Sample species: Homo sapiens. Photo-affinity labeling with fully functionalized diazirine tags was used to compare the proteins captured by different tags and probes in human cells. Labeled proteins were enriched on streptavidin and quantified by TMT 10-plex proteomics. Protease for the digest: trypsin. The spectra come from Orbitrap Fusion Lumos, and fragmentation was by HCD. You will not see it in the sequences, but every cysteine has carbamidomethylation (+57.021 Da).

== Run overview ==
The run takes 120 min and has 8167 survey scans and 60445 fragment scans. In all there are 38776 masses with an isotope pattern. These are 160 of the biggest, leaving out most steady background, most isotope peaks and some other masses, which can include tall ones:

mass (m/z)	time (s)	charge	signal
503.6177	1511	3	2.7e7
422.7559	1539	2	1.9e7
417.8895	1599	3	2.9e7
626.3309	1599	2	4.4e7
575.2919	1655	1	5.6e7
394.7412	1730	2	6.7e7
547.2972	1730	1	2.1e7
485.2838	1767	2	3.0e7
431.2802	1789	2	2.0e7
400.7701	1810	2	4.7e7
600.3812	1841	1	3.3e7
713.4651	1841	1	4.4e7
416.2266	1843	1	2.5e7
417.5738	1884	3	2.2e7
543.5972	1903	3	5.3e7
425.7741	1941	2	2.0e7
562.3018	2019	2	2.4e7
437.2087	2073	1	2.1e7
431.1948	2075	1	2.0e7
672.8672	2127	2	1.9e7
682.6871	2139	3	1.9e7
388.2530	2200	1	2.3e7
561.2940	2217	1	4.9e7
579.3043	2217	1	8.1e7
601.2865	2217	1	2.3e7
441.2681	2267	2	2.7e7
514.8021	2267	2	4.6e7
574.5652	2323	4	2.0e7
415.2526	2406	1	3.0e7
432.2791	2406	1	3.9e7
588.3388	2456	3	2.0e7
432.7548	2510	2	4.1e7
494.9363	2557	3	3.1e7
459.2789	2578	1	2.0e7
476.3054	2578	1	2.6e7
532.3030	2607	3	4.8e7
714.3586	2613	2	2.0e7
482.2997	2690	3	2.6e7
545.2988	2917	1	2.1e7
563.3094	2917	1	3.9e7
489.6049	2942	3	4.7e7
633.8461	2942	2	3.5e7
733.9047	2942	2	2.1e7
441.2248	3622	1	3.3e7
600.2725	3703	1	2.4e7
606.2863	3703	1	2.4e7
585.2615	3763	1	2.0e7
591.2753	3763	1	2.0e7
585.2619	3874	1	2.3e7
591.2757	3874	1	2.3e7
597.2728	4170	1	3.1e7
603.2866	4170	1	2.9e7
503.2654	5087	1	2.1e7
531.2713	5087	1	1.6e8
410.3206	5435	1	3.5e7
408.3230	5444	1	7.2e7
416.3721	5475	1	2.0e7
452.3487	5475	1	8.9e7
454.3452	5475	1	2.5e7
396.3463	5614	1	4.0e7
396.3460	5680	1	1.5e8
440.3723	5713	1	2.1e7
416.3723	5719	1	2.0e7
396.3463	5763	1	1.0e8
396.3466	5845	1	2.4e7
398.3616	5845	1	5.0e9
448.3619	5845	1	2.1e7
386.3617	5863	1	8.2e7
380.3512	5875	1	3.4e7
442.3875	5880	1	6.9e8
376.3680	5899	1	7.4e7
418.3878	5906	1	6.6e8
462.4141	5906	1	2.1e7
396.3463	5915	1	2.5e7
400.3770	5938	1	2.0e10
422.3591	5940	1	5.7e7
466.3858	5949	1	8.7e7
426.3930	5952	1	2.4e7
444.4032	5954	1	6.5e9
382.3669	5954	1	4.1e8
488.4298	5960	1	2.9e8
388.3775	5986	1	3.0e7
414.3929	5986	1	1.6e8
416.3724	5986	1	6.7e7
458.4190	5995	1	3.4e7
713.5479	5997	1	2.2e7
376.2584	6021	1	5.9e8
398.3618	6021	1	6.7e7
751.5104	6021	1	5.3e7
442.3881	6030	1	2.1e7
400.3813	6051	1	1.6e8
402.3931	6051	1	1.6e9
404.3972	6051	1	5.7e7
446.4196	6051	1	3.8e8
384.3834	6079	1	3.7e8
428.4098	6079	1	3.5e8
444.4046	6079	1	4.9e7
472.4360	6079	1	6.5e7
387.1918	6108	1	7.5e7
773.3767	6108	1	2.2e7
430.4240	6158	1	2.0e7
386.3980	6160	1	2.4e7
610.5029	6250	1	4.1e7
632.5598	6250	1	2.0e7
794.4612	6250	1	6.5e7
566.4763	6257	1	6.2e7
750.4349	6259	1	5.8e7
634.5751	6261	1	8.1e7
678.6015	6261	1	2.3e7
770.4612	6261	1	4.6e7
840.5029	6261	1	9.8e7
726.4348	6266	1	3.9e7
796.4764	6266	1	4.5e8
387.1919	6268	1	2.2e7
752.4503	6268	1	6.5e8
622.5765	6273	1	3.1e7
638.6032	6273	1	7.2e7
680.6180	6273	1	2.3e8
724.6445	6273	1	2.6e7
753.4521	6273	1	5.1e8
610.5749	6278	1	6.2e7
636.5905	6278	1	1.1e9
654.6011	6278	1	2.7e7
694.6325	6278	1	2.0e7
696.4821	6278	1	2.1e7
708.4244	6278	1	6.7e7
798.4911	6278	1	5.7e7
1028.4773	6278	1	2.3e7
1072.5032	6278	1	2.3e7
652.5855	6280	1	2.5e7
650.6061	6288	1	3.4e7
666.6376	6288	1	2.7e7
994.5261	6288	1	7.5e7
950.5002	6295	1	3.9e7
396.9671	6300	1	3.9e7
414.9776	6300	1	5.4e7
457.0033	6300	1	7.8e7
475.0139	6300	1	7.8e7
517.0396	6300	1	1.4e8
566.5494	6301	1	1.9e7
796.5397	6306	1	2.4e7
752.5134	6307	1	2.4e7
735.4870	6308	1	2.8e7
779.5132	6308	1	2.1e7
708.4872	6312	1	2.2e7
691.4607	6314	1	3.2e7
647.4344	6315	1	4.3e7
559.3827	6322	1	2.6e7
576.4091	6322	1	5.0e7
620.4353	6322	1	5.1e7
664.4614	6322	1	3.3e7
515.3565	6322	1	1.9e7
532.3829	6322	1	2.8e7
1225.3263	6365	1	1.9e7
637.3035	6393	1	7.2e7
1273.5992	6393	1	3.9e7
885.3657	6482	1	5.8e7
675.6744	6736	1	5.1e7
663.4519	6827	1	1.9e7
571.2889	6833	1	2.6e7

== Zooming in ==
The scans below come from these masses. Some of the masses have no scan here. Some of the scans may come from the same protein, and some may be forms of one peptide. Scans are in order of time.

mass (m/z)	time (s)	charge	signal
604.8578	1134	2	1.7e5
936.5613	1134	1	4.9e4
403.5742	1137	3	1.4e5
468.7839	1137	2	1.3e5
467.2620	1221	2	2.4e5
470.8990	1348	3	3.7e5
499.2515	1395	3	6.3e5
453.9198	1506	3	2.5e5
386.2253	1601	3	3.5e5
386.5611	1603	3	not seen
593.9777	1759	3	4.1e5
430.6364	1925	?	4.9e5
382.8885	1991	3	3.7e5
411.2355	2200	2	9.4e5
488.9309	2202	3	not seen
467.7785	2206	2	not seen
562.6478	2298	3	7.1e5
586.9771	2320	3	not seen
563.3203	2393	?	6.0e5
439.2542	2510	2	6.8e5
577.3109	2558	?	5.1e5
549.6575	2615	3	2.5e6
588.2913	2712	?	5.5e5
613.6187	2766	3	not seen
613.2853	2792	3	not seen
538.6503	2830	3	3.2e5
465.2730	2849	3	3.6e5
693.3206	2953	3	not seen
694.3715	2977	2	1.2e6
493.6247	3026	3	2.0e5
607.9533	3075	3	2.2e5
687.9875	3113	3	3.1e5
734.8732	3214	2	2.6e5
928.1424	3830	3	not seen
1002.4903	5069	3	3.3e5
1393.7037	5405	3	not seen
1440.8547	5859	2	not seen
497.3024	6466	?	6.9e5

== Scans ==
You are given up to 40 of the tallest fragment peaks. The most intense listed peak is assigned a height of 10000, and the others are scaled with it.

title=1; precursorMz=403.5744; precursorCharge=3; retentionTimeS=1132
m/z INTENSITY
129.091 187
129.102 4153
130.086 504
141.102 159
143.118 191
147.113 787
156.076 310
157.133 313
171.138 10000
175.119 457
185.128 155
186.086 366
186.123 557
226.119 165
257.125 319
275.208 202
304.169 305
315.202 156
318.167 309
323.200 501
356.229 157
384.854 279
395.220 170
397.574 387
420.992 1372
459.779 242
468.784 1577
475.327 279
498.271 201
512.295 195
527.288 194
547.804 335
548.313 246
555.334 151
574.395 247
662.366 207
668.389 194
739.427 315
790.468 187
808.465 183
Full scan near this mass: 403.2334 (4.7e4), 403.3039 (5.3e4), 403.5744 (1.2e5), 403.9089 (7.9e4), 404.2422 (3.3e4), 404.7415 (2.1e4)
Interpretation: SGKPGAHVTVKK (prob. 99%)
Source protein: Heterogeneous nuclear ribonucleoproteins A2/B1 (HNRNPA2B1, P22626)
Annotated peaks: y1-H2O 129.10, y1-NH3 130.09, y1 147.11, y2 275.21, b7²⁺ 318.17, y6²⁺ 356.23, parent-H2O³⁺ 397.57, y9-H2O²⁺ 459.78, y9²⁺ 468.78, y4 475.33, b6 498.27, y5 574.40

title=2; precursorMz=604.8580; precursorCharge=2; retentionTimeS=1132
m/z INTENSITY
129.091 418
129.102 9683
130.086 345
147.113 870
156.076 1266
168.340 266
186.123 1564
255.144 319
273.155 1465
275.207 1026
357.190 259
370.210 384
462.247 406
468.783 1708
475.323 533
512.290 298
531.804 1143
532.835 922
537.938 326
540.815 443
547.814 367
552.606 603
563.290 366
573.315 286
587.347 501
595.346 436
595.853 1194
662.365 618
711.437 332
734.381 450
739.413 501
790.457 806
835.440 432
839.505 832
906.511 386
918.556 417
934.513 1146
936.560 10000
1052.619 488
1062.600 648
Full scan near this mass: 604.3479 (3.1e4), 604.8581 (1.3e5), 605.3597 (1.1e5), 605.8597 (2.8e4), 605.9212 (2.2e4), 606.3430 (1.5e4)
Same neutral mass as scan 1, at another charge and at about the same time. Recurring here: that scan's y1, y2, y4 and y9²⁺.
Interpretation: SGKPGAHVTVKK (prob. 99%)
Source protein: Heterogeneous nuclear ribonucleoproteins A2/B1 (HNRNPA2B1, P22626)
Annotated peaks: y1-H2O 129.10, y1-NH3 130.09, y1 147.11, int GK 186.12, b3-H2O 255.14, b3 273.16, y2 275.21, b4 370.21, int PGAHV 462.25, y9²⁺ 468.78, y4 475.32, b11²⁺ 531.80, y10²⁺ 532.84, int PGAHVT 563.29, parent-H2O²⁺ 595.85, y6 711.44, b8 734.38, b9 835.44, y8 839.51, a10 906.51, y9-H2O 918.56, b10 934.51, y9 936.56, b11 1062.60

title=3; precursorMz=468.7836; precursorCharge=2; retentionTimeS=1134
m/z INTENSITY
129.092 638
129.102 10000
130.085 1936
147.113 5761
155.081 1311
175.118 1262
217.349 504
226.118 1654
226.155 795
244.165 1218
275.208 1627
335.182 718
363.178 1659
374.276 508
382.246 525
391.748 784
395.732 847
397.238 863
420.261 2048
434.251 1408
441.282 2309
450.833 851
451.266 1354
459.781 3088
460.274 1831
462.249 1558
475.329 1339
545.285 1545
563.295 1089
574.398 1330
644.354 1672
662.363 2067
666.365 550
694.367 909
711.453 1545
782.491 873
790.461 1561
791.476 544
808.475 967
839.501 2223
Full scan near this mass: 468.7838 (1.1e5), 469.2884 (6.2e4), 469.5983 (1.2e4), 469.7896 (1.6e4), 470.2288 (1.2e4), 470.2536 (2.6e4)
Relative to scan 1, the neutral mass is about 272.15 Da lighter. Recurring here: scan 1's y1, y2, y4 and y5. Moved by the same mass: that scan's b6 to 226.12 (b3 here).
Interpretation: PGAHVTVKK (prob. 99%)
Source protein: Heterogeneous nuclear ribonucleoproteins A2/B1 (HNRNPA2B1, P22626)
Annotated peaks: y1-H2O 129.10, y1-NH3 130.09, y1 147.11, b2 155.08, b3 226.12, y2 275.21, a4 335.18, b4 363.18, y3 374.28, y7²⁺ 391.75, b8²⁺ 395.73, y8²⁺ 420.26, a5 434.25, parent-H2O²⁺ 459.78, parent-NH3²⁺ 460.27, b5 462.25, y4 475.33, b6-H2O 545.29, b6 563.30, y5 574.40, b7-H2O 644.35, b7 662.36, y6 711.45, y7 782.49, b8 790.46, y8 839.50

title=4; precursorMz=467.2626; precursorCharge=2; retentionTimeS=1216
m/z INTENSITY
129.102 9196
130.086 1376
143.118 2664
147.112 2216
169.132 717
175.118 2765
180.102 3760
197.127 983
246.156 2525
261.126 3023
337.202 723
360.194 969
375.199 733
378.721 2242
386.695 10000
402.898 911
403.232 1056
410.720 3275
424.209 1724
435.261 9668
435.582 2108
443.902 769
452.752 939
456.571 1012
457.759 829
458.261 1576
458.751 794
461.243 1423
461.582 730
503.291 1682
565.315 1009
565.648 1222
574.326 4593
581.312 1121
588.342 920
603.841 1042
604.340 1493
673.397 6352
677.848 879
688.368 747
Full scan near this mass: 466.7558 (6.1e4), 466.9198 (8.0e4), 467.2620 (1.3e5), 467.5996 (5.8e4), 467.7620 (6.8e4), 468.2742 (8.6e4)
Interpretation: LM(+15.99)VAKEAR (prob. 99%)
Source protein: Signal recognition particle 9 kDa protein (SRP9, P49458)
Annotated peaks: y1 175.12, b2-CH4SO 197.13, y2 246.16, b2 261.13, y6²⁺ 337.20, b3 360.19, y3 375.20, y7-CH4SO²⁺ 378.72, y7²⁺ 410.72, parent-CH4SO²⁺ 435.26, parent-H2O²⁺ 458.26, parent-NH3²⁺ 458.75, y4 503.29, y5 574.33, y6 673.40, b6 688.37

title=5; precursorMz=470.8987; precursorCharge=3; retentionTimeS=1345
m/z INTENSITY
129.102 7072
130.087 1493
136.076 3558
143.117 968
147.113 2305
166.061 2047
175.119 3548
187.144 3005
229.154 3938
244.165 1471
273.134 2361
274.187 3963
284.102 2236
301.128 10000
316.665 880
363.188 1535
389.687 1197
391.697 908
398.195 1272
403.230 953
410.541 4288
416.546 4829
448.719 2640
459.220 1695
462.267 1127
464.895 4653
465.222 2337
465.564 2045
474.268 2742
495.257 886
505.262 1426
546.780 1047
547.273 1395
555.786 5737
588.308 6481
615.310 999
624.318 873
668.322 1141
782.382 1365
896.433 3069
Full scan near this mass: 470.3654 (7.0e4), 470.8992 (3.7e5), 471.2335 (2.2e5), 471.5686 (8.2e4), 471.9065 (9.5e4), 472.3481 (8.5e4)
Interpretation: YHTINGHNAEVR (prob. 99%)
Source protein: Heterogeneous nuclear ribonucleoproteins A2/B1 (HNRNPA2B1, P22626)
Annotated peaks: Y immonium 136.08, y1 175.12, a2 273.13, y2 274.19, b2 301.13, y6²⁺ 363.19, y7²⁺ 391.70, y3 403.23, y11³⁺ 416.55, y8²⁺ 448.72, parent-H2O³⁺ 464.90, parent-NH3³⁺ 465.22, y4 474.27, y9²⁺ 505.26, y10-H2O²⁺ 546.78, y10-NH3²⁺ 547.27, y10²⁺ 555.79, y5 588.31, y11-H2O²⁺ 615.31, y11²⁺ 624.32, y7 782.38, y8 896.43

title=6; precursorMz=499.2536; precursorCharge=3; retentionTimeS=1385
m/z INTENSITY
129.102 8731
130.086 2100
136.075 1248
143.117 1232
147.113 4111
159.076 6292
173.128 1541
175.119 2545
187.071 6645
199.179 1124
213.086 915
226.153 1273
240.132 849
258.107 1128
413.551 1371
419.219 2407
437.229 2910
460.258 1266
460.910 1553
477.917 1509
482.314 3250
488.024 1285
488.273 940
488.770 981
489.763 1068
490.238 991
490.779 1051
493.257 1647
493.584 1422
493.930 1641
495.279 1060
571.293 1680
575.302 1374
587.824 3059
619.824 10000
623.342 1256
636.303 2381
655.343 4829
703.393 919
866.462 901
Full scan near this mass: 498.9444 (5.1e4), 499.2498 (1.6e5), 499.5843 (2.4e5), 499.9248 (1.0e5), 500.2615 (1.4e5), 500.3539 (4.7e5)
Interpretation: DAAPKM(+15.99)YKEEGLK (prob. 99%)
Source protein: Solute carrier family 25 member 3 (SLC25A3, Q00325)
Annotated peaks: y1-H2O 129.10, y1-NH3 130.09, Y immonium 136.08, y1 147.11, a2 159.08, b2 187.07, int PK 226.15, int AAP 240.13, b3 258.11, y10³⁺ 413.55, y11³⁺ 437.23, y12³⁺ 460.91, parent-CH4SO³⁺ 477.92, parent-NH3³⁺ 493.58, y9²⁺ 571.29, y5 575.30, y10-CH4SO²⁺ 587.82, y10²⁺ 619.82, y11-CH4SO²⁺ 623.34, y11²⁺ 655.34, y6 703.39, y7 866.46

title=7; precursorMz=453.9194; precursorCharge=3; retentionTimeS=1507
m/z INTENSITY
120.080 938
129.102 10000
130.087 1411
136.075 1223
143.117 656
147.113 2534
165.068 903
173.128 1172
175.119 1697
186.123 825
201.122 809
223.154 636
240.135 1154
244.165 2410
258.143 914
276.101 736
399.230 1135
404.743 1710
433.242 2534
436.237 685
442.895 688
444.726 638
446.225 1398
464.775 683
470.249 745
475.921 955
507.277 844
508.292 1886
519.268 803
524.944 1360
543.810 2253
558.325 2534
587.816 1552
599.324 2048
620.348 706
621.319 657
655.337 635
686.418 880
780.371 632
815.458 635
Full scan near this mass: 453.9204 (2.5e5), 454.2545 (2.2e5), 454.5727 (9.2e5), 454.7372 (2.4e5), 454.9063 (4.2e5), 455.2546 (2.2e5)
Interpretation: GKSLKDEDVLQK (prob. 90%)
Source protein: Very-long-chain enoyl-CoA reductase (TECR, Q9NZ01)
Annotated peaks: y1-H2O 129.10, y1-NH3 130.09, y1 147.11, b2 186.12, y4²⁺ 244.17, y2-NH3 258.14, y10²⁺ 587.82

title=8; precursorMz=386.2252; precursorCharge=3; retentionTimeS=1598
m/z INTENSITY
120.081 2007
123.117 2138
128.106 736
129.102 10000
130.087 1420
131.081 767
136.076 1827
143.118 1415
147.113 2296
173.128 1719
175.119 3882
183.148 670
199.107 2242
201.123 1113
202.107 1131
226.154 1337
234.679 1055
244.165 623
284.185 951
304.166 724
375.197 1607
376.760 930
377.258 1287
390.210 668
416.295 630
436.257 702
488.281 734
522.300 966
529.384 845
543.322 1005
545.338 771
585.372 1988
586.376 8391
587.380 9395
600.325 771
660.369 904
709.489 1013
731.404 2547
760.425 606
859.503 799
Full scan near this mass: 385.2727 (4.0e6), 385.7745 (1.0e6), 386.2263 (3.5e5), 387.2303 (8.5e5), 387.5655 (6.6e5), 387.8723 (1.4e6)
Interpretation: LSPKAATLAER (prob. 99%)
Source protein: Serpin H1 (SERPINH1, P50454)
Annotated peaks: a2 173.13, y1 175.12, b2 201.12, y2 304.17, y3 375.20, y4 488.28, y10²⁺ 522.30, y6 660.37, y7 731.40, y8 859.50

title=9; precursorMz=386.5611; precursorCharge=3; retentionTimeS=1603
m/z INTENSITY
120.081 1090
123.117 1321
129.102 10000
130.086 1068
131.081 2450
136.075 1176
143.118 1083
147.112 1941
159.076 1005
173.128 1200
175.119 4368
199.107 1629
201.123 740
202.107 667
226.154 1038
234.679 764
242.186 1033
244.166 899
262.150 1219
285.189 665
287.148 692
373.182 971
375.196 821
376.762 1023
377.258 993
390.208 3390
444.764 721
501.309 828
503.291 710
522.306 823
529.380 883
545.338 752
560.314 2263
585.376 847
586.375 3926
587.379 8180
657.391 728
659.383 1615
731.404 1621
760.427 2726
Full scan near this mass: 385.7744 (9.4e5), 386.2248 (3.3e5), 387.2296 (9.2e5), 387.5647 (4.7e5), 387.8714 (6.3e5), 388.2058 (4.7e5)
Interpretation: LSPKAATLAER with an M+1 precursor (prob. 70%)
Source protein: Serpin H1 (SERPINH1, P50454), if the peptide is right
Annotated peaks: a2 173.13, y1 175.12, b2 201.12, y3 375.20, y7 731.40

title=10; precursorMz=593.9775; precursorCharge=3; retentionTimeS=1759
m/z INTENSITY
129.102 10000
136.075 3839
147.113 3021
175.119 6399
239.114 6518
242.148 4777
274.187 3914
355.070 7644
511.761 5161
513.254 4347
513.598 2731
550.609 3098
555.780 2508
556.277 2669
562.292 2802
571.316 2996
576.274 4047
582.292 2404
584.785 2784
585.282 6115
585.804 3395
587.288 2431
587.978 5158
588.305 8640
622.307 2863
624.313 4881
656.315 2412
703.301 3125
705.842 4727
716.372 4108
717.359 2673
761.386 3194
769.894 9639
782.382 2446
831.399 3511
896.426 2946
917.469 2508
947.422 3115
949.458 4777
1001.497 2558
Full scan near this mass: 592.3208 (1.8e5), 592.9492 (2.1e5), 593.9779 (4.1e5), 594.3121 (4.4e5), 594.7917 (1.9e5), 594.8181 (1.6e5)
Relative to scan 5, the neutral mass is about 369.24 Da heavier. Recurring here: that scan's y1, y2, y5, y7, y8, y10²⁺ and y11²⁺.
Interpretation: LQKYHTINGHNAEVR (prob. 99%)
Source protein: Heterogeneous nuclear ribonucleoproteins A2/B1 (HNRNPA2B1, P22626)
Annotated peaks: Y immonium 136.08, y1 175.12, b2 242.15, y2 274.19, y13³⁺ 513.60, y10²⁺ 555.78, y14³⁺ 556.28, parent-H2O³⁺ 587.98, y5 588.31, y11²⁺ 624.31, y12²⁺ 705.84, y13-NH3²⁺ 761.39, y13²⁺ 769.89, y7 782.38, y8 896.43

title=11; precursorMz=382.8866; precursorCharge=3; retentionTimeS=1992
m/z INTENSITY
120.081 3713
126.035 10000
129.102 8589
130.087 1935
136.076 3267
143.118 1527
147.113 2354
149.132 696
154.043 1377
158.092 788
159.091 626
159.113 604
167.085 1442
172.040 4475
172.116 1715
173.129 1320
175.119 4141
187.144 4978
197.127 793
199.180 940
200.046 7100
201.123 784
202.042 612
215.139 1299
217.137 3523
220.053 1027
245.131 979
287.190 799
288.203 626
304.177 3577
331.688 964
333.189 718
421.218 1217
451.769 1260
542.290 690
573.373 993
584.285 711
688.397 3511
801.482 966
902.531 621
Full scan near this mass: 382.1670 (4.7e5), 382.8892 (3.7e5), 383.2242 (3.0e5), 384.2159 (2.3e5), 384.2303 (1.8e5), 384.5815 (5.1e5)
Interpretation: MITIDGKQIK (prob. 99%)
Source protein: Ras-related protein Rab-2A (RAB2A, P61019)
Annotated peaks: y1-H2O 129.10, y1-NH3 130.09, y1 147.11, a2 217.14, b2 245.13, y5²⁺ 287.19, y8²⁺ 451.77, y5 573.37, y6 688.40, y7 801.48, y8 902.53

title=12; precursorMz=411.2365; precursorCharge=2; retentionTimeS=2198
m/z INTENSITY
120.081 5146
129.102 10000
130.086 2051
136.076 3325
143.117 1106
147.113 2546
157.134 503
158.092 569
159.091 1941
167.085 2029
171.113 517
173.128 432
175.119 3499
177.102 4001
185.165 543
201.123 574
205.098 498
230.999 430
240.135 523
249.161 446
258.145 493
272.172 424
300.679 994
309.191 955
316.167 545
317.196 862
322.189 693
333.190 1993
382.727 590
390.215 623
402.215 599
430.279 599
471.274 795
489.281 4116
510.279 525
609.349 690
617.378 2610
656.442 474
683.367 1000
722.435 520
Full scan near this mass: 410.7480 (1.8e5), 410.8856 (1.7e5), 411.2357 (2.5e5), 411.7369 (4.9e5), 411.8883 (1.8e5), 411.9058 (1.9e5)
Interpretation: GFKGVWK (prob. 99%)
Source protein: Solute carrier family 25 member 3 (SLC25A3, Q00325)
Annotated peaks: F immonium 120.08, y1-H2O 129.10, y1-NH3 130.09, y1 147.11, W immonium 159.09, a2 177.10, b2 205.10, y5-NH3²⁺ 300.68, y5²⁺ 309.19, b3-NH3 316.17, b3 333.19, y6²⁺ 382.73, b4 390.22, b5-H2O 471.27, b5 489.28, y5 617.38

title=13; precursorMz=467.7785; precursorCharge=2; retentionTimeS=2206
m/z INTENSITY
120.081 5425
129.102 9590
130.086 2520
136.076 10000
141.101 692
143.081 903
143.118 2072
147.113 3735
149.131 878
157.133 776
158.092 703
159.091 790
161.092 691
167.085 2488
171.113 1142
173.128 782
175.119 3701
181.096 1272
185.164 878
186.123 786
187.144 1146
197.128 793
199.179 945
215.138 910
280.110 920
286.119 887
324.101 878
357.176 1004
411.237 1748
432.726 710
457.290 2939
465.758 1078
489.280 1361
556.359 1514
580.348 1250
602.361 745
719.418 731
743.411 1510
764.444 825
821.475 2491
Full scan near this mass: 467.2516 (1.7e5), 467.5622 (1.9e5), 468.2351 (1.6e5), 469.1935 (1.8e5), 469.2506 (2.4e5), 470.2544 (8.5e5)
Interpretation: LGFKGVWK (prob. 98%)
Source protein: Solute carrier family 25 member 3 (SLC25A3, Q00325)
Annotated peaks: F immonium 120.08, y1-H2O 129.10, y1-NH3 130.09, a2 143.12, y1 147.11, W immonium 159.09, b2 171.11, y7²⁺ 411.24, y4 489.28, b6 602.36, y6 764.44, y7 821.48

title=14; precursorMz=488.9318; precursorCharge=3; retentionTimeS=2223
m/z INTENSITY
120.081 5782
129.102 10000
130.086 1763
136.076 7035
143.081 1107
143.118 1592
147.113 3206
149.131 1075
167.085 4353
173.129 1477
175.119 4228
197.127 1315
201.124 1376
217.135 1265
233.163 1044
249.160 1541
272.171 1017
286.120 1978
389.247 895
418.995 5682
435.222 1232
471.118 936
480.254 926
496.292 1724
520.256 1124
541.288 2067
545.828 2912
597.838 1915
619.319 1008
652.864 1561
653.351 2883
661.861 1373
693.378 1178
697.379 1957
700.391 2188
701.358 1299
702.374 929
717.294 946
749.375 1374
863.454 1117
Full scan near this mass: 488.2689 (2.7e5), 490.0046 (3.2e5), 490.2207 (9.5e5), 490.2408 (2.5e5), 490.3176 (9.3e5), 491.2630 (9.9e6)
Interpretation: AAQLGFKTVCIEK (prob. 99%)
Source protein: Dihydrolipoyl dehydrogenase, mitochondrial (DLD, P09622)
Annotated peaks: F immonium 120.08, y1-H2O 129.10, y1-NH3 130.09, b2 143.08, y1 147.11, y9²⁺ 541.29, y10²⁺ 597.84, y11-H2O²⁺ 652.86, y11-NH3²⁺ 653.35, y11²⁺ 661.86, y12²⁺ 697.38, y6 749.38

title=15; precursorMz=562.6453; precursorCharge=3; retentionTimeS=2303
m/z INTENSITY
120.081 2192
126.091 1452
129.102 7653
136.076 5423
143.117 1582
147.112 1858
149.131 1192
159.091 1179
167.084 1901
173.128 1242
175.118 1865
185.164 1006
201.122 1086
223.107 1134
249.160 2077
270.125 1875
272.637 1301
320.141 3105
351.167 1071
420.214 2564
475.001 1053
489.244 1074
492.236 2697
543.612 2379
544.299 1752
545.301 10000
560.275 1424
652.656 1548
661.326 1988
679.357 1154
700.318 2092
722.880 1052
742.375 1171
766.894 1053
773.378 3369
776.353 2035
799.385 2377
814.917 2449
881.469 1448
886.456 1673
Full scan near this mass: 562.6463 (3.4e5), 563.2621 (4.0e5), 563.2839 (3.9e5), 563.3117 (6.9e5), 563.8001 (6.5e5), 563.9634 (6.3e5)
Interpretation: KIKLQIWDTAGQER (prob. 90%)
Source protein: Ras-related protein Rab-8B (RAB8B, Q92930) (or a close relative)
Annotated peaks: W immonium 159.09, y1 175.12, y4 489.24, y5 560.28, y6 661.33, y12²⁺ 722.88, y7 776.35

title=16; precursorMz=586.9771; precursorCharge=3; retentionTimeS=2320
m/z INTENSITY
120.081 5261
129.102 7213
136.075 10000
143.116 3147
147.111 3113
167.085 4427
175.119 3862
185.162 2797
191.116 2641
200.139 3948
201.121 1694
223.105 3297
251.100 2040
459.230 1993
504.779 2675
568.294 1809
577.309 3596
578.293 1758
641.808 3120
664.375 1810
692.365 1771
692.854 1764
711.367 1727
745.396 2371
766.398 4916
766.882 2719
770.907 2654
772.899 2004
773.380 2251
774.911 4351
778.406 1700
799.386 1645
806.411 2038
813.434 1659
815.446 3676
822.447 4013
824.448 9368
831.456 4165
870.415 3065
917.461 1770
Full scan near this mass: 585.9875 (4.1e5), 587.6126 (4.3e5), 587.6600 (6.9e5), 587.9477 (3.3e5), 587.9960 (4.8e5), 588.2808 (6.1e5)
Interpretation: NLFTKTHPQWYPAR (prob. 90%)
Source protein: Very-long-chain enoyl-CoA reductase (TECR, Q9NZ01)
Annotated peaks: F immonium 120.08, Y immonium 136.08, y1 175.12, a2 200.14, y7²⁺ 459.23, y9²⁺ 578.29, y5 692.37, y11²⁺ 692.85, y12²⁺ 766.40, b7-H2O 824.45, y7 917.46

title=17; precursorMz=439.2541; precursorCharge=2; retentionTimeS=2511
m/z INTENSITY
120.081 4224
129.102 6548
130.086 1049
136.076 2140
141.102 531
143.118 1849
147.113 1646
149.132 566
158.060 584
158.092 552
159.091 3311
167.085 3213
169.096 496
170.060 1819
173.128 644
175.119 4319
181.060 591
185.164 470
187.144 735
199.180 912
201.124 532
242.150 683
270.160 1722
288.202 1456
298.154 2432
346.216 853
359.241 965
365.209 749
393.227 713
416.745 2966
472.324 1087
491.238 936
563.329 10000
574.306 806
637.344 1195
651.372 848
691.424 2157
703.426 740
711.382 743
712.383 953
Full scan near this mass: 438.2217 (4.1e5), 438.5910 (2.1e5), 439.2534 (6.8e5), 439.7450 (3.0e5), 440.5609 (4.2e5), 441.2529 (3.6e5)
Interpretation: WKGLFAR (prob. 95%)
Source protein: Solute carrier family 25 member 3 (SLC25A3, Q00325)
Annotated peaks: F immonium 120.08, y1-NH3 158.09, W immonium 159.09, y1 175.12, b2-NH3 298.15, y6²⁺ 346.22, y3 393.23, y5 563.33, y6 691.42

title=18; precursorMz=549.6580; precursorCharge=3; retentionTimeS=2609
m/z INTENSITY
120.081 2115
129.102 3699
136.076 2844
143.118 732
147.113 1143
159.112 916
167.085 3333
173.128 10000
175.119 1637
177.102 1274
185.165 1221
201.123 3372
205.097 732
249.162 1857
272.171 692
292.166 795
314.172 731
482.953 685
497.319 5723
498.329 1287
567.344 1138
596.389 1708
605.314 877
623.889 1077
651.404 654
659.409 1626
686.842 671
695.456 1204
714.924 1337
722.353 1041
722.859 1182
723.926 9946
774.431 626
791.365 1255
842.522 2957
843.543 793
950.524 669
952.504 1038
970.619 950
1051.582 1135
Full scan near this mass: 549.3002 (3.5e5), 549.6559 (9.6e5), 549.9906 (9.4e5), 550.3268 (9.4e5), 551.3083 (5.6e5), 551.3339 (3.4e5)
Interpretation: TVEALYKFVVPKPR (prob. 99%)
Source protein: Solute carrier family 25 member 3 (SLC25A3, Q00325)
Annotated peaks: F immonium 120.08, Y immonium 136.08, a2 173.13, y1 175.12, b2 201.12, y4²⁺ 249.16, y2 272.17, int YK 292.17, int EAL 314.17, y12³⁺ 482.95, y4 497.32, y9²⁺ 567.34, y5 596.39, y10²⁺ 623.89, y11²⁺ 659.41, y6 695.46, y12-H2O²⁺ 714.92, y12²⁺ 723.93, y7 842.52, b8 952.50, y8 970.62, b9 1051.58

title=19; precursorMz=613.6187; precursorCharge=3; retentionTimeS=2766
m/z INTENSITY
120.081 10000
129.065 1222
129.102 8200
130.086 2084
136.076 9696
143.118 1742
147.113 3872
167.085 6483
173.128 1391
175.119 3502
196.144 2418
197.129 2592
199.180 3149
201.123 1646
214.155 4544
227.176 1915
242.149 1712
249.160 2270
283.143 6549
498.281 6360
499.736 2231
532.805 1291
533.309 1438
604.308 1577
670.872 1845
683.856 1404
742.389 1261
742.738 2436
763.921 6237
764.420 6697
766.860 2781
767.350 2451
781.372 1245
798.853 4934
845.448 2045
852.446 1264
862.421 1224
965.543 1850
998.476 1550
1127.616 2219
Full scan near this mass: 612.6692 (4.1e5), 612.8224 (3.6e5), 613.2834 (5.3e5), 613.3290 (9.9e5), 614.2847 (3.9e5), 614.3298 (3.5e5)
Interpretation: unidentified

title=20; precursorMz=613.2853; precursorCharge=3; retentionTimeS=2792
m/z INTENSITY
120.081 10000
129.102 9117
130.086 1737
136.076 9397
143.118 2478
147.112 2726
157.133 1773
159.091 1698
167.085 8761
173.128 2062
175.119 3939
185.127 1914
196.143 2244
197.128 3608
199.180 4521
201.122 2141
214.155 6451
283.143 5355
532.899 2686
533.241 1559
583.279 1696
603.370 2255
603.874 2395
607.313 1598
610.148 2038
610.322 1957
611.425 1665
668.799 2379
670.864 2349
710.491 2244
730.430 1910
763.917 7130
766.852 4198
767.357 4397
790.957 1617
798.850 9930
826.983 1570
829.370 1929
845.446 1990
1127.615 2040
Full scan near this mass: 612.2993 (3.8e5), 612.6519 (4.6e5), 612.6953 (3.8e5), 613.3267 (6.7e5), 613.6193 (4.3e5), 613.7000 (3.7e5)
Interpretation: QIPYTM(+15.99)MKFACFER (prob. 45%); else QIPYTMM(+15.99)KFACFER (prob. 40%)
The site of the modification is ambiguous.
Source protein: Solute carrier family 25 member 3 (SLC25A3, Q00325)
Annotated peaks for the leading candidate: F immonium 120.08, Y immonium 136.08, y1 175.12, a2 214.16, y10²⁺ 668.80, y12-CH4SO²⁺ 766.85, y12-CH4SO²⁺+i 767.36, y12²⁺ 798.85, y6 829.37

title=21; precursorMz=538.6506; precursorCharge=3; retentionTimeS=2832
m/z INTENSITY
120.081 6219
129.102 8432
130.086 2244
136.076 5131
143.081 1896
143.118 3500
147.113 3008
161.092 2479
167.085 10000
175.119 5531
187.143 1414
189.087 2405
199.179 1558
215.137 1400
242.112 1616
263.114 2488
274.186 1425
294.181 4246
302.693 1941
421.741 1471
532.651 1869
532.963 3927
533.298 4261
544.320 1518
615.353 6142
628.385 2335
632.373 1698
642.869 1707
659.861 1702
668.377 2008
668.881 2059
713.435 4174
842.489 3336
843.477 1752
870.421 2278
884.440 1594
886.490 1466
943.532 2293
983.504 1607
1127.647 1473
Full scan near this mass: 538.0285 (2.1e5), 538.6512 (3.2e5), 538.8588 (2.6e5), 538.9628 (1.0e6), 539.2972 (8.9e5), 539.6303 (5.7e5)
Interpretation: STAVKALTGGIAHLFK (prob. 99%)
Source protein: Dihydrolipoyl dehydrogenase, mitochondrial (DLD, P09622)
Annotated peaks: F immonium 120.08, y1-H2O 129.10, y1-NH3 130.09, y1 147.11, a2 161.09, int LT-CO 187.14, b2 189.09, int LT 215.14, b3-H2O 242.11, y2 294.18, y8²⁺ 421.74, parent-H2O³⁺ 532.65, y4 544.32, y5 615.35, y12²⁺ 628.39, y14²⁺ 713.44, y8 842.49, b10 886.49, y9 943.53, y11 1127.65

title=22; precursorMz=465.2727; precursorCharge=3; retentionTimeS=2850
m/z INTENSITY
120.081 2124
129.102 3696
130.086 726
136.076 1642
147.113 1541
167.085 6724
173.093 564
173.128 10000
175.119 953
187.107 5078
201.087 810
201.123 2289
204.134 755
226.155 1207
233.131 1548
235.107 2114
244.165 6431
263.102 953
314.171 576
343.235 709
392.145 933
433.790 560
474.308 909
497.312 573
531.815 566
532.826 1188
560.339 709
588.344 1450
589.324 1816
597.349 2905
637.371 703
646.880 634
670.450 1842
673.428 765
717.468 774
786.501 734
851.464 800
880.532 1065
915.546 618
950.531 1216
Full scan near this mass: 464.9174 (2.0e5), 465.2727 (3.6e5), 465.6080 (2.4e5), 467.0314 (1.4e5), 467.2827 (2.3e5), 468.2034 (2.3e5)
Against scan 18, this peptide measures about 253.16 Da lighter. Recurring here: that scan's b2. Shifted by that mass, divided by the ion's charge: that scan's y4 to 244.17 (y2 here), y5 to 343.24 (y3 here), y8 to 717.47 (y6 here), y10²⁺ to 497.31 (y8²⁺ here), y11²⁺ to 532.83 (y9²⁺ here).
Interpretation: TVEALYKFVVPK (prob. 99%)
Source protein: Solute carrier family 25 member 3 (SLC25A3, Q00325)
Annotated peaks: F immonium 120.08, y1-H2O 129.10, y1-NH3 130.09, Y immonium 136.08, y1 147.11, int EA-CO 173.09, a2 173.13, int EA 201.09, b2 201.12, y2-H2O 226.16, y2 244.17, int EAL 314.17, y3 343.24, int KFVV 474.31, y8²⁺ 497.31, y9²⁺ 532.83, y10-H2O²⁺ 588.34, y10²⁺ 597.35, y11²⁺ 646.88, y6 717.47, y7 880.53

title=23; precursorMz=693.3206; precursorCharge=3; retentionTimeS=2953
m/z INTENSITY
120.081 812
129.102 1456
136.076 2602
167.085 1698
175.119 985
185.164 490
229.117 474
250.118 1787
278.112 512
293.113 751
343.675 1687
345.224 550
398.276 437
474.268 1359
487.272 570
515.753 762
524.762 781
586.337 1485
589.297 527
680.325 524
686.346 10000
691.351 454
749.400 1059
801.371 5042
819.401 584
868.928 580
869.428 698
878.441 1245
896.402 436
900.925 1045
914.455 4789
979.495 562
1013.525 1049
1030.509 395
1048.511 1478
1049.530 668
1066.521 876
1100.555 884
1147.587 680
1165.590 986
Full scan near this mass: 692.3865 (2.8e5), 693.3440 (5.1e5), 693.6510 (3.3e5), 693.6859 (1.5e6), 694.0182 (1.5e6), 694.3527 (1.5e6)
Interpretation: NYYEQWGKLTDCVVM(+15.99)R (prob. 90%)
Source protein: Heterogeneous nuclear ribonucleoproteins A2/B1 (HNRNPA2B1, P22626)
Annotated peaks: Y immonium 136.08, y1 175.12, a2 250.12, b2 278.11, y10-NH3²⁺ 589.30, y5 680.33, y13²⁺ 819.40, y14-CH4SO²⁺ 868.93, y14-CH4SO²⁺+i 869.43, y7 896.40, y14²⁺ 900.93

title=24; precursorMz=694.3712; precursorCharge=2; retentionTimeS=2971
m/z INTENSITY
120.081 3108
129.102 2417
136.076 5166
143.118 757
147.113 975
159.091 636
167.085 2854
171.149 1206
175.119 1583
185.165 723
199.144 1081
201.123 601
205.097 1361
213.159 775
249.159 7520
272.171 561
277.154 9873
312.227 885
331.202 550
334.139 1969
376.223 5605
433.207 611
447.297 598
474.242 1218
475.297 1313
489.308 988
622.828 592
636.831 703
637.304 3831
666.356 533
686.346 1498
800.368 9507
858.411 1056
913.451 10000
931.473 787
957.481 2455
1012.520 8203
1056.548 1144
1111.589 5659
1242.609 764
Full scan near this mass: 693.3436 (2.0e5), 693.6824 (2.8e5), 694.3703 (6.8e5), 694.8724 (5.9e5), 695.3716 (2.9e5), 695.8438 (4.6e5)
Interpretation: YLVVLYYNANR (prob. 99%)
Source protein: Splicing factor 3B subunit 6 (SF3B6, Q9Y3B4)
Annotated peaks: Y immonium 136.08, int VV-CO 171.15, y1 175.12, int LV-CO 185.17, int VV 199.14, int LV 213.16, a2 249.16, b2 277.15, int LVV 312.23, b3 376.22, y4 474.24, y5 637.30, y6 800.37, y7 913.45, y8 1012.52, y9 1111.59

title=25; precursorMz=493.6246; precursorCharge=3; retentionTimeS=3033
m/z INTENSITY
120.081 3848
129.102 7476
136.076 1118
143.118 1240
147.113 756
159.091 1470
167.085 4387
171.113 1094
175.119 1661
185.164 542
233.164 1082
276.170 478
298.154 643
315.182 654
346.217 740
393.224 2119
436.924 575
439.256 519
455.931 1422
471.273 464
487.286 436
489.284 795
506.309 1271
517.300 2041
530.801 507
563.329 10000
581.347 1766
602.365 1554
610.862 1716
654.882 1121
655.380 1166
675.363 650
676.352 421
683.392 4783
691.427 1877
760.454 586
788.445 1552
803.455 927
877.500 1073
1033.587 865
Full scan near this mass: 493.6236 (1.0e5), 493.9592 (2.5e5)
Against scan 13, this peptide measures about 544.31 Da heavier. Recurring here: that scan's b2 and b6. Moved by the same mass, divided by the ion's charge: that scan's y1 to 691.43 (y6 here), y4 to 1033.59 (y9 here), y7²⁺ to 683.39 (y12²⁺ here).
Interpretation: LGFKGVWKGLFAR (prob. 99%)
Source protein: Solute carrier family 25 member 3 (SLC25A3, Q00325)
Annotated peaks: F immonium 120.08, a2 143.12, W immonium 159.09, b2 171.11, y1 175.12, int FK 276.17, int WK 315.18, y6²⁺ 346.22, y3 393.22, y11³⁺ 436.92, y7²⁺ 439.26, y12³⁺ 455.93, int KGVW 471.27, b9²⁺ 487.29, y4-NH3 489.28, y4 506.31, y9²⁺ 517.30, y5 563.33, y10²⁺ 581.35, b6 602.37, y11²⁺ 654.88, y11²⁺+i 655.38, y12²⁺ 683.39, y6 691.43, a7 760.45, b7 788.45, y7 877.50, y9 1033.59

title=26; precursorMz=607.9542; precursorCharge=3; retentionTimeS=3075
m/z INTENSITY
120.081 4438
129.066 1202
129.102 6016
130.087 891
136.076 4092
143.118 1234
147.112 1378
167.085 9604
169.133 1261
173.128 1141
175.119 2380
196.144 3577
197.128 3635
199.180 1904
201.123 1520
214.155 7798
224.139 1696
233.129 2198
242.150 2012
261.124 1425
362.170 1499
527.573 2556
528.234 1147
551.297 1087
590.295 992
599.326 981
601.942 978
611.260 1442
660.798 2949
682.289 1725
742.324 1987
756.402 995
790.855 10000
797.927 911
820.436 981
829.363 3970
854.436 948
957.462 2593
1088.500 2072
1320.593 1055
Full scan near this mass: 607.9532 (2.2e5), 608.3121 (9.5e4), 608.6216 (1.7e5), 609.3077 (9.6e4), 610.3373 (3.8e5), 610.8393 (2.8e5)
Interpretation: QIPYTMMKFACFER (prob. 99%)
Source protein: Solute carrier family 25 member 3 (SLC25A3, Q00325)
Annotated peaks: F immonium 120.08, Y immonium 136.08, y1 175.12, a2 214.16, b2-H2O 224.14, int PY-CO 233.13, b2 242.15, int PY 261.12, int PYT 362.17, y12³⁺ 527.57, y4 611.26, y10²⁺ 660.80, y11²⁺ 742.32, y12²⁺ 790.86, y6 829.36, y7 957.46, y8 1088.50, y10 1320.59

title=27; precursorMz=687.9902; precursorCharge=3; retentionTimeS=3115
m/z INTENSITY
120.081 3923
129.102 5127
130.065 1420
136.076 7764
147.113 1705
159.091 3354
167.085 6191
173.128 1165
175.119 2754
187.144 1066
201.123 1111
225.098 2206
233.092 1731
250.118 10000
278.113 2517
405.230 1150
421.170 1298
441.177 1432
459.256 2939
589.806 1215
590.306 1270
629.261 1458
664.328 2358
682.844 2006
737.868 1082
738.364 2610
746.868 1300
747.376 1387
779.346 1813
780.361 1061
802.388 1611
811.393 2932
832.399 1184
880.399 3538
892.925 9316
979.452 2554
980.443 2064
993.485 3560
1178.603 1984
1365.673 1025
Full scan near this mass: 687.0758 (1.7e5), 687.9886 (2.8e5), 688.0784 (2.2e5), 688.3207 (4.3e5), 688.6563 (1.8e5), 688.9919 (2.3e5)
Against scan 23, this peptide measures about 15.99 Da lighter. Shared peaks include scan 23's b2 and y1. Moved by the same mass, divided by the ion's charge: scan 23's y5 to 664.33, y7 to 880.40, y13²⁺ to 811.39, y14²⁺ to 892.93.
Interpretation: NYYEQWGKLTDCVVMR (prob. 99%)
Source protein: Heterogeneous nuclear ribonucleoproteins A2/B1 (HNRNPA2B1, P22626)
Annotated peaks: Y immonium 136.08, W immonium 159.09, y1 175.12, a2 250.12, b2 278.11, y3 405.23, int YEQ 421.17, b3 441.18, y10²⁺ 589.81, y10²⁺+i 590.31, y5 664.33, y11²⁺ 682.84, y12-H2O²⁺ 737.87, y12-NH3²⁺ 738.36, y12²⁺ 746.87, y12²⁺+i 747.38, y6 779.35, y13-H2O²⁺ 802.39, y13²⁺ 811.39, y7 880.40, y14²⁺ 892.93, y8 993.49, y10 1178.60

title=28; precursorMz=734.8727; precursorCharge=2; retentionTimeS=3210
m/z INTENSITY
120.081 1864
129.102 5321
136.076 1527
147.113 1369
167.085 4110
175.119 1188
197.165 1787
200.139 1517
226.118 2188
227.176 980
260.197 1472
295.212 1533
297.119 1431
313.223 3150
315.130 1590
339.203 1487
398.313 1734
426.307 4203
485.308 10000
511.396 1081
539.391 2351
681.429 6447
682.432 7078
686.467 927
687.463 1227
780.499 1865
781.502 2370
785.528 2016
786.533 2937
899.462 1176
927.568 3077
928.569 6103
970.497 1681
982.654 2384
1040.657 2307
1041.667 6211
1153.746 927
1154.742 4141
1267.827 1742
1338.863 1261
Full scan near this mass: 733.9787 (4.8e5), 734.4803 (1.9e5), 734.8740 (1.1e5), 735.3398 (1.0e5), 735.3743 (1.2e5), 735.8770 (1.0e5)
Interpretation: EANLAASFGKSINF (prob. 60%)
Source protein: Dihydrolipoyl dehydrogenase, mitochondrial (DLD, P09622), if the peptide is right
Annotated peaks: F immonium 120.08, b3-H2O 297.12, b3 315.13, y8 899.46, y9 970.50
Likely co-fragmented peptide: KAIIIFVPVPQLK, charge 2, m/z 733.48; its peaks: y1 147.11, b2 200.14, y2 260.20, b3 313.22, b4 426.31, y4 485.31, b5 539.39, y6 681.43, y7 780.50, b7 785.53, y8 927.57, y9 1040.66

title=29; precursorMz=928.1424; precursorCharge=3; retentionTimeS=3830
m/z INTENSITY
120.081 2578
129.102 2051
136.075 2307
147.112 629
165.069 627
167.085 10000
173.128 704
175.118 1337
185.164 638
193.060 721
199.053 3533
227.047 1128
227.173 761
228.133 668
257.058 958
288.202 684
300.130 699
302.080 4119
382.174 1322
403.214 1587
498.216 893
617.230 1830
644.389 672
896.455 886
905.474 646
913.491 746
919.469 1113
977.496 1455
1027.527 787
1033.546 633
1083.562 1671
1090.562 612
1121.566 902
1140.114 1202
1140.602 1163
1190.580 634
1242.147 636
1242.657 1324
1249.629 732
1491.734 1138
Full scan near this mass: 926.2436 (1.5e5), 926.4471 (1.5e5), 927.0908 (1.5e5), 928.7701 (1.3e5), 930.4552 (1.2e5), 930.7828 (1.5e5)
Interpretation: NGQGFILVYSLVNQQSFQDIKPMR (prob. 90%)
Source protein: Ras-related protein Rap-2a (RAP2A, P10114) (or a close relative)
Annotated peaks: F immonium 120.08, Y immonium 136.08, y1 175.12, b3 300.13, y3 403.21, y5 644.39, y16²⁺ 977.50, y18²⁺ 1083.56, y9 1121.57, y19²⁺ 1140.11, y21²⁺ 1242.15, y21²⁺+i 1242.66, y10 1249.63, y12 1491.73

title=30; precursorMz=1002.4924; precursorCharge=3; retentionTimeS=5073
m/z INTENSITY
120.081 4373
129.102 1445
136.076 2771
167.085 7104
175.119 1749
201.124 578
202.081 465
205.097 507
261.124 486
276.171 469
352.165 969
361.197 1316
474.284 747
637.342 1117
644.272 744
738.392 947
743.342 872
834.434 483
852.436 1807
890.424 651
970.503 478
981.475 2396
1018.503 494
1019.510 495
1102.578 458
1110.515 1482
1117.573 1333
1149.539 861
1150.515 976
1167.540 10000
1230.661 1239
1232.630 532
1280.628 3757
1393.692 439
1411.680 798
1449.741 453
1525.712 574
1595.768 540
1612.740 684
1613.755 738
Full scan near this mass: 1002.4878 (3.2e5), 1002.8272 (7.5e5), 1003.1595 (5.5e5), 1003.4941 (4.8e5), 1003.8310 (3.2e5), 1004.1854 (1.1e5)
Interpretation: FGFYEVFKVLYSNMLGEENTYLWR (prob. 99%)
Source protein: Solute carrier family 25 member 3 (SLC25A3, Q00325)
Annotated peaks: F immonium 120.08, Y immonium 136.08, y1 175.12, int SN 202.08, b2 205.10, int FK 276.17, b3 352.17, y2 361.20, y3 474.28, y4 637.34, b5 644.27, y5 738.39, b6 743.34, y6-H2O 834.43, y6 852.44, y7 981.48, b8 1018.50, b8+i 1019.51, y8 1110.52, b9 1117.57, y9-H2O 1149.54, y9-NH3 1150.52, y9 1167.54, b10 1230.66, y10 1280.63, y11 1411.68, y12 1525.71, y13 1612.74, y13+i 1613.76

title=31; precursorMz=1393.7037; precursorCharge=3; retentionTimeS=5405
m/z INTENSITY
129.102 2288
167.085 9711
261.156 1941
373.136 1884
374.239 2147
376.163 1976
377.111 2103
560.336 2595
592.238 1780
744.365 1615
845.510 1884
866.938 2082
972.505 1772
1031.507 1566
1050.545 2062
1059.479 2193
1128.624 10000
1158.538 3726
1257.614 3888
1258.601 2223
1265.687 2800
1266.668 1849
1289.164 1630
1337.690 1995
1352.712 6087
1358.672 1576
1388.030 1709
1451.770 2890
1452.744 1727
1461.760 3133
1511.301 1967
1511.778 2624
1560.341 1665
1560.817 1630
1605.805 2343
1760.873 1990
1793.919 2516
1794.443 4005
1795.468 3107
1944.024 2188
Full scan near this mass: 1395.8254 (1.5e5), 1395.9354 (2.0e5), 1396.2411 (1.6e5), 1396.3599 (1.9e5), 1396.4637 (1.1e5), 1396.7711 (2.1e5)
Interpretation: no reliable match

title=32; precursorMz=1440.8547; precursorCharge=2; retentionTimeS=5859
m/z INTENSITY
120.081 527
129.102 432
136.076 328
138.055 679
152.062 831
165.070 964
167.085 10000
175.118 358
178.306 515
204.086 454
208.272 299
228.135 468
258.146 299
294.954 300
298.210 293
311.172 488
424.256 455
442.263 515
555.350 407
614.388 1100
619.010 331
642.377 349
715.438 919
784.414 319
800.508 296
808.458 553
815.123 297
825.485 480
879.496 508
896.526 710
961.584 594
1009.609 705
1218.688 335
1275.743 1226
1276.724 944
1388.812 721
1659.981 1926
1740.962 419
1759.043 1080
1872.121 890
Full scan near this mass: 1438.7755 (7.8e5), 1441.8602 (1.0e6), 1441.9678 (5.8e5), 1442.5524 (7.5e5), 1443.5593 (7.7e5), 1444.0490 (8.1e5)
Interpretation: NITLLNGVAIIVGTIIGSGIFVTPTGVLK (prob. 99%)
Source protein: Large neutral amino acids transporter small subunit 1 (SLC7A5, Q01650)
Annotated peaks: F immonium 120.08, y1-H2O 129.10, b2 228.14, int VGT 258.15, b3-H2O 311.17, b4-H2O 424.26, b4 442.26, b5 555.35, y6 614.39, y7 715.44, b8-NH3 808.46, b8 825.49, b9-NH3 879.50, b9 896.53, y9 961.58, b10 1009.61, y12 1218.69, y13 1275.74, y14 1388.81, y17 1659.98, y18 1759.04, y19 1872.12

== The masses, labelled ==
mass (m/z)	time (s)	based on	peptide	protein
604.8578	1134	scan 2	SGKPGAHVTVKK	HNRNPA2B1
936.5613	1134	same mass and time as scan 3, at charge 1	PGAHVTVKK	HNRNPA2B1
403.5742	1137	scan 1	SGKPGAHVTVKK	HNRNPA2B1
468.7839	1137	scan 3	PGAHVTVKK	HNRNPA2B1
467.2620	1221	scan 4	LM(+15.99)VAKEAR	SRP9
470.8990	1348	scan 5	YHTINGHNAEVR	HNRNPA2B1
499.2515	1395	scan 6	DAAPKM(+15.99)YKEEGLK	SLC25A3
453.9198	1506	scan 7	GKSLKDEDVLQK	TECR
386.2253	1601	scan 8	LSPKAATLAER	SERPINH1
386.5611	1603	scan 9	LSPKAATLAER with an M+1 precursor (uncertain)	SERPINH1, if the peptide is right
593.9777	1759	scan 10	LQKYHTINGHNAEVR	HNRNPA2B1
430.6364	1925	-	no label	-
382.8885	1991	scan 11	MITIDGKQIK	RAB2A
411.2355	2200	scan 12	GFKGVWK	SLC25A3
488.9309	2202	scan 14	AAQLGFKTVCIEK	DLD
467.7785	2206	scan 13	LGFKGVWK	SLC25A3
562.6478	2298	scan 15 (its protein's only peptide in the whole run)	KIKLQIWDTAGQER	RAB8B (or a close relative) (rests on one peptide)
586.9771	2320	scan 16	NLFTKTHPQWYPAR	TECR
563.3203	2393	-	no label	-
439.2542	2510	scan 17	WKGLFAR	SLC25A3
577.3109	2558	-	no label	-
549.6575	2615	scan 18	TVEALYKFVVPKPR	SLC25A3
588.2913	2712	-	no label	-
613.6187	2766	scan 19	no label	-
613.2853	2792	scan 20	QIPYTM(+15.99)MKFACFER (site uncertain)	SLC25A3
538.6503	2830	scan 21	STAVKALTGGIAHLFK	DLD
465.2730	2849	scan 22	TVEALYKFVVPK	SLC25A3
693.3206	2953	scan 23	NYYEQWGKLTDCVVM(+15.99)R	HNRNPA2B1
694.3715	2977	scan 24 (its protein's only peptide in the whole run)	YLVVLYYNANR	SF3B6 (rests on one peptide)
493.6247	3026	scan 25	LGFKGVWKGLFAR	SLC25A3
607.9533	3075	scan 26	QIPYTMMKFACFER	SLC25A3
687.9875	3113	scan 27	NYYEQWGKLTDCVVMR	HNRNPA2B1
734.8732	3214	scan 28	EANLAASFGKSINF (uncertain)	DLD, if the peptide is right
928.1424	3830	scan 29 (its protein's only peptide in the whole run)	NGQGFILVYSLVNQQSFQDIKPMR	RAP2A (or a close relative) (rests on one peptide)
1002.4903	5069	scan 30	FGFYEVFKVLYSNMLGEENTYLWR	SLC25A3
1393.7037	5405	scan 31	no label	-
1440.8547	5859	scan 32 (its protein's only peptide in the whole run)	NITLLNGVAIIVGTIIGSGIFVTPTGVLK	SLC7A5 (rests on one peptide)
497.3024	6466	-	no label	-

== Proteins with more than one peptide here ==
- Scans 1, 2, 3, 5, 10, 23 and 27: 5 peptides of Heterogeneous nuclear ribonucleoproteins A2/B1 (HNRNPA2B1, P22626). These scans cover residues 39-54, 102-113 and 171-185 of its 353 residues.
- Scans 6, 12, 13, 17, 18, 20, 22, 25, 26 and 30: 9 peptides of Solute carrier family 25 member 3 (SLC25A3, Q00325). These scans cover residues 138-161, 202-214, 227-254 and 306-318 of its 362 residues.
- Scans 7 and 16: 2 peptides of Very-long-chain enoyl-CoA reductase (TECR, Q9NZ01). These scans cover residues 34-47 and 56-67 of its 308 residues.
- Scans 14 and 21: 2 peptides of Dihydrolipoyl dehydrogenase, mitochondrial (DLD, P09622). These scans cover residues 60-72 and 128-143 of its 509 residues. Scan 28 may belong here too.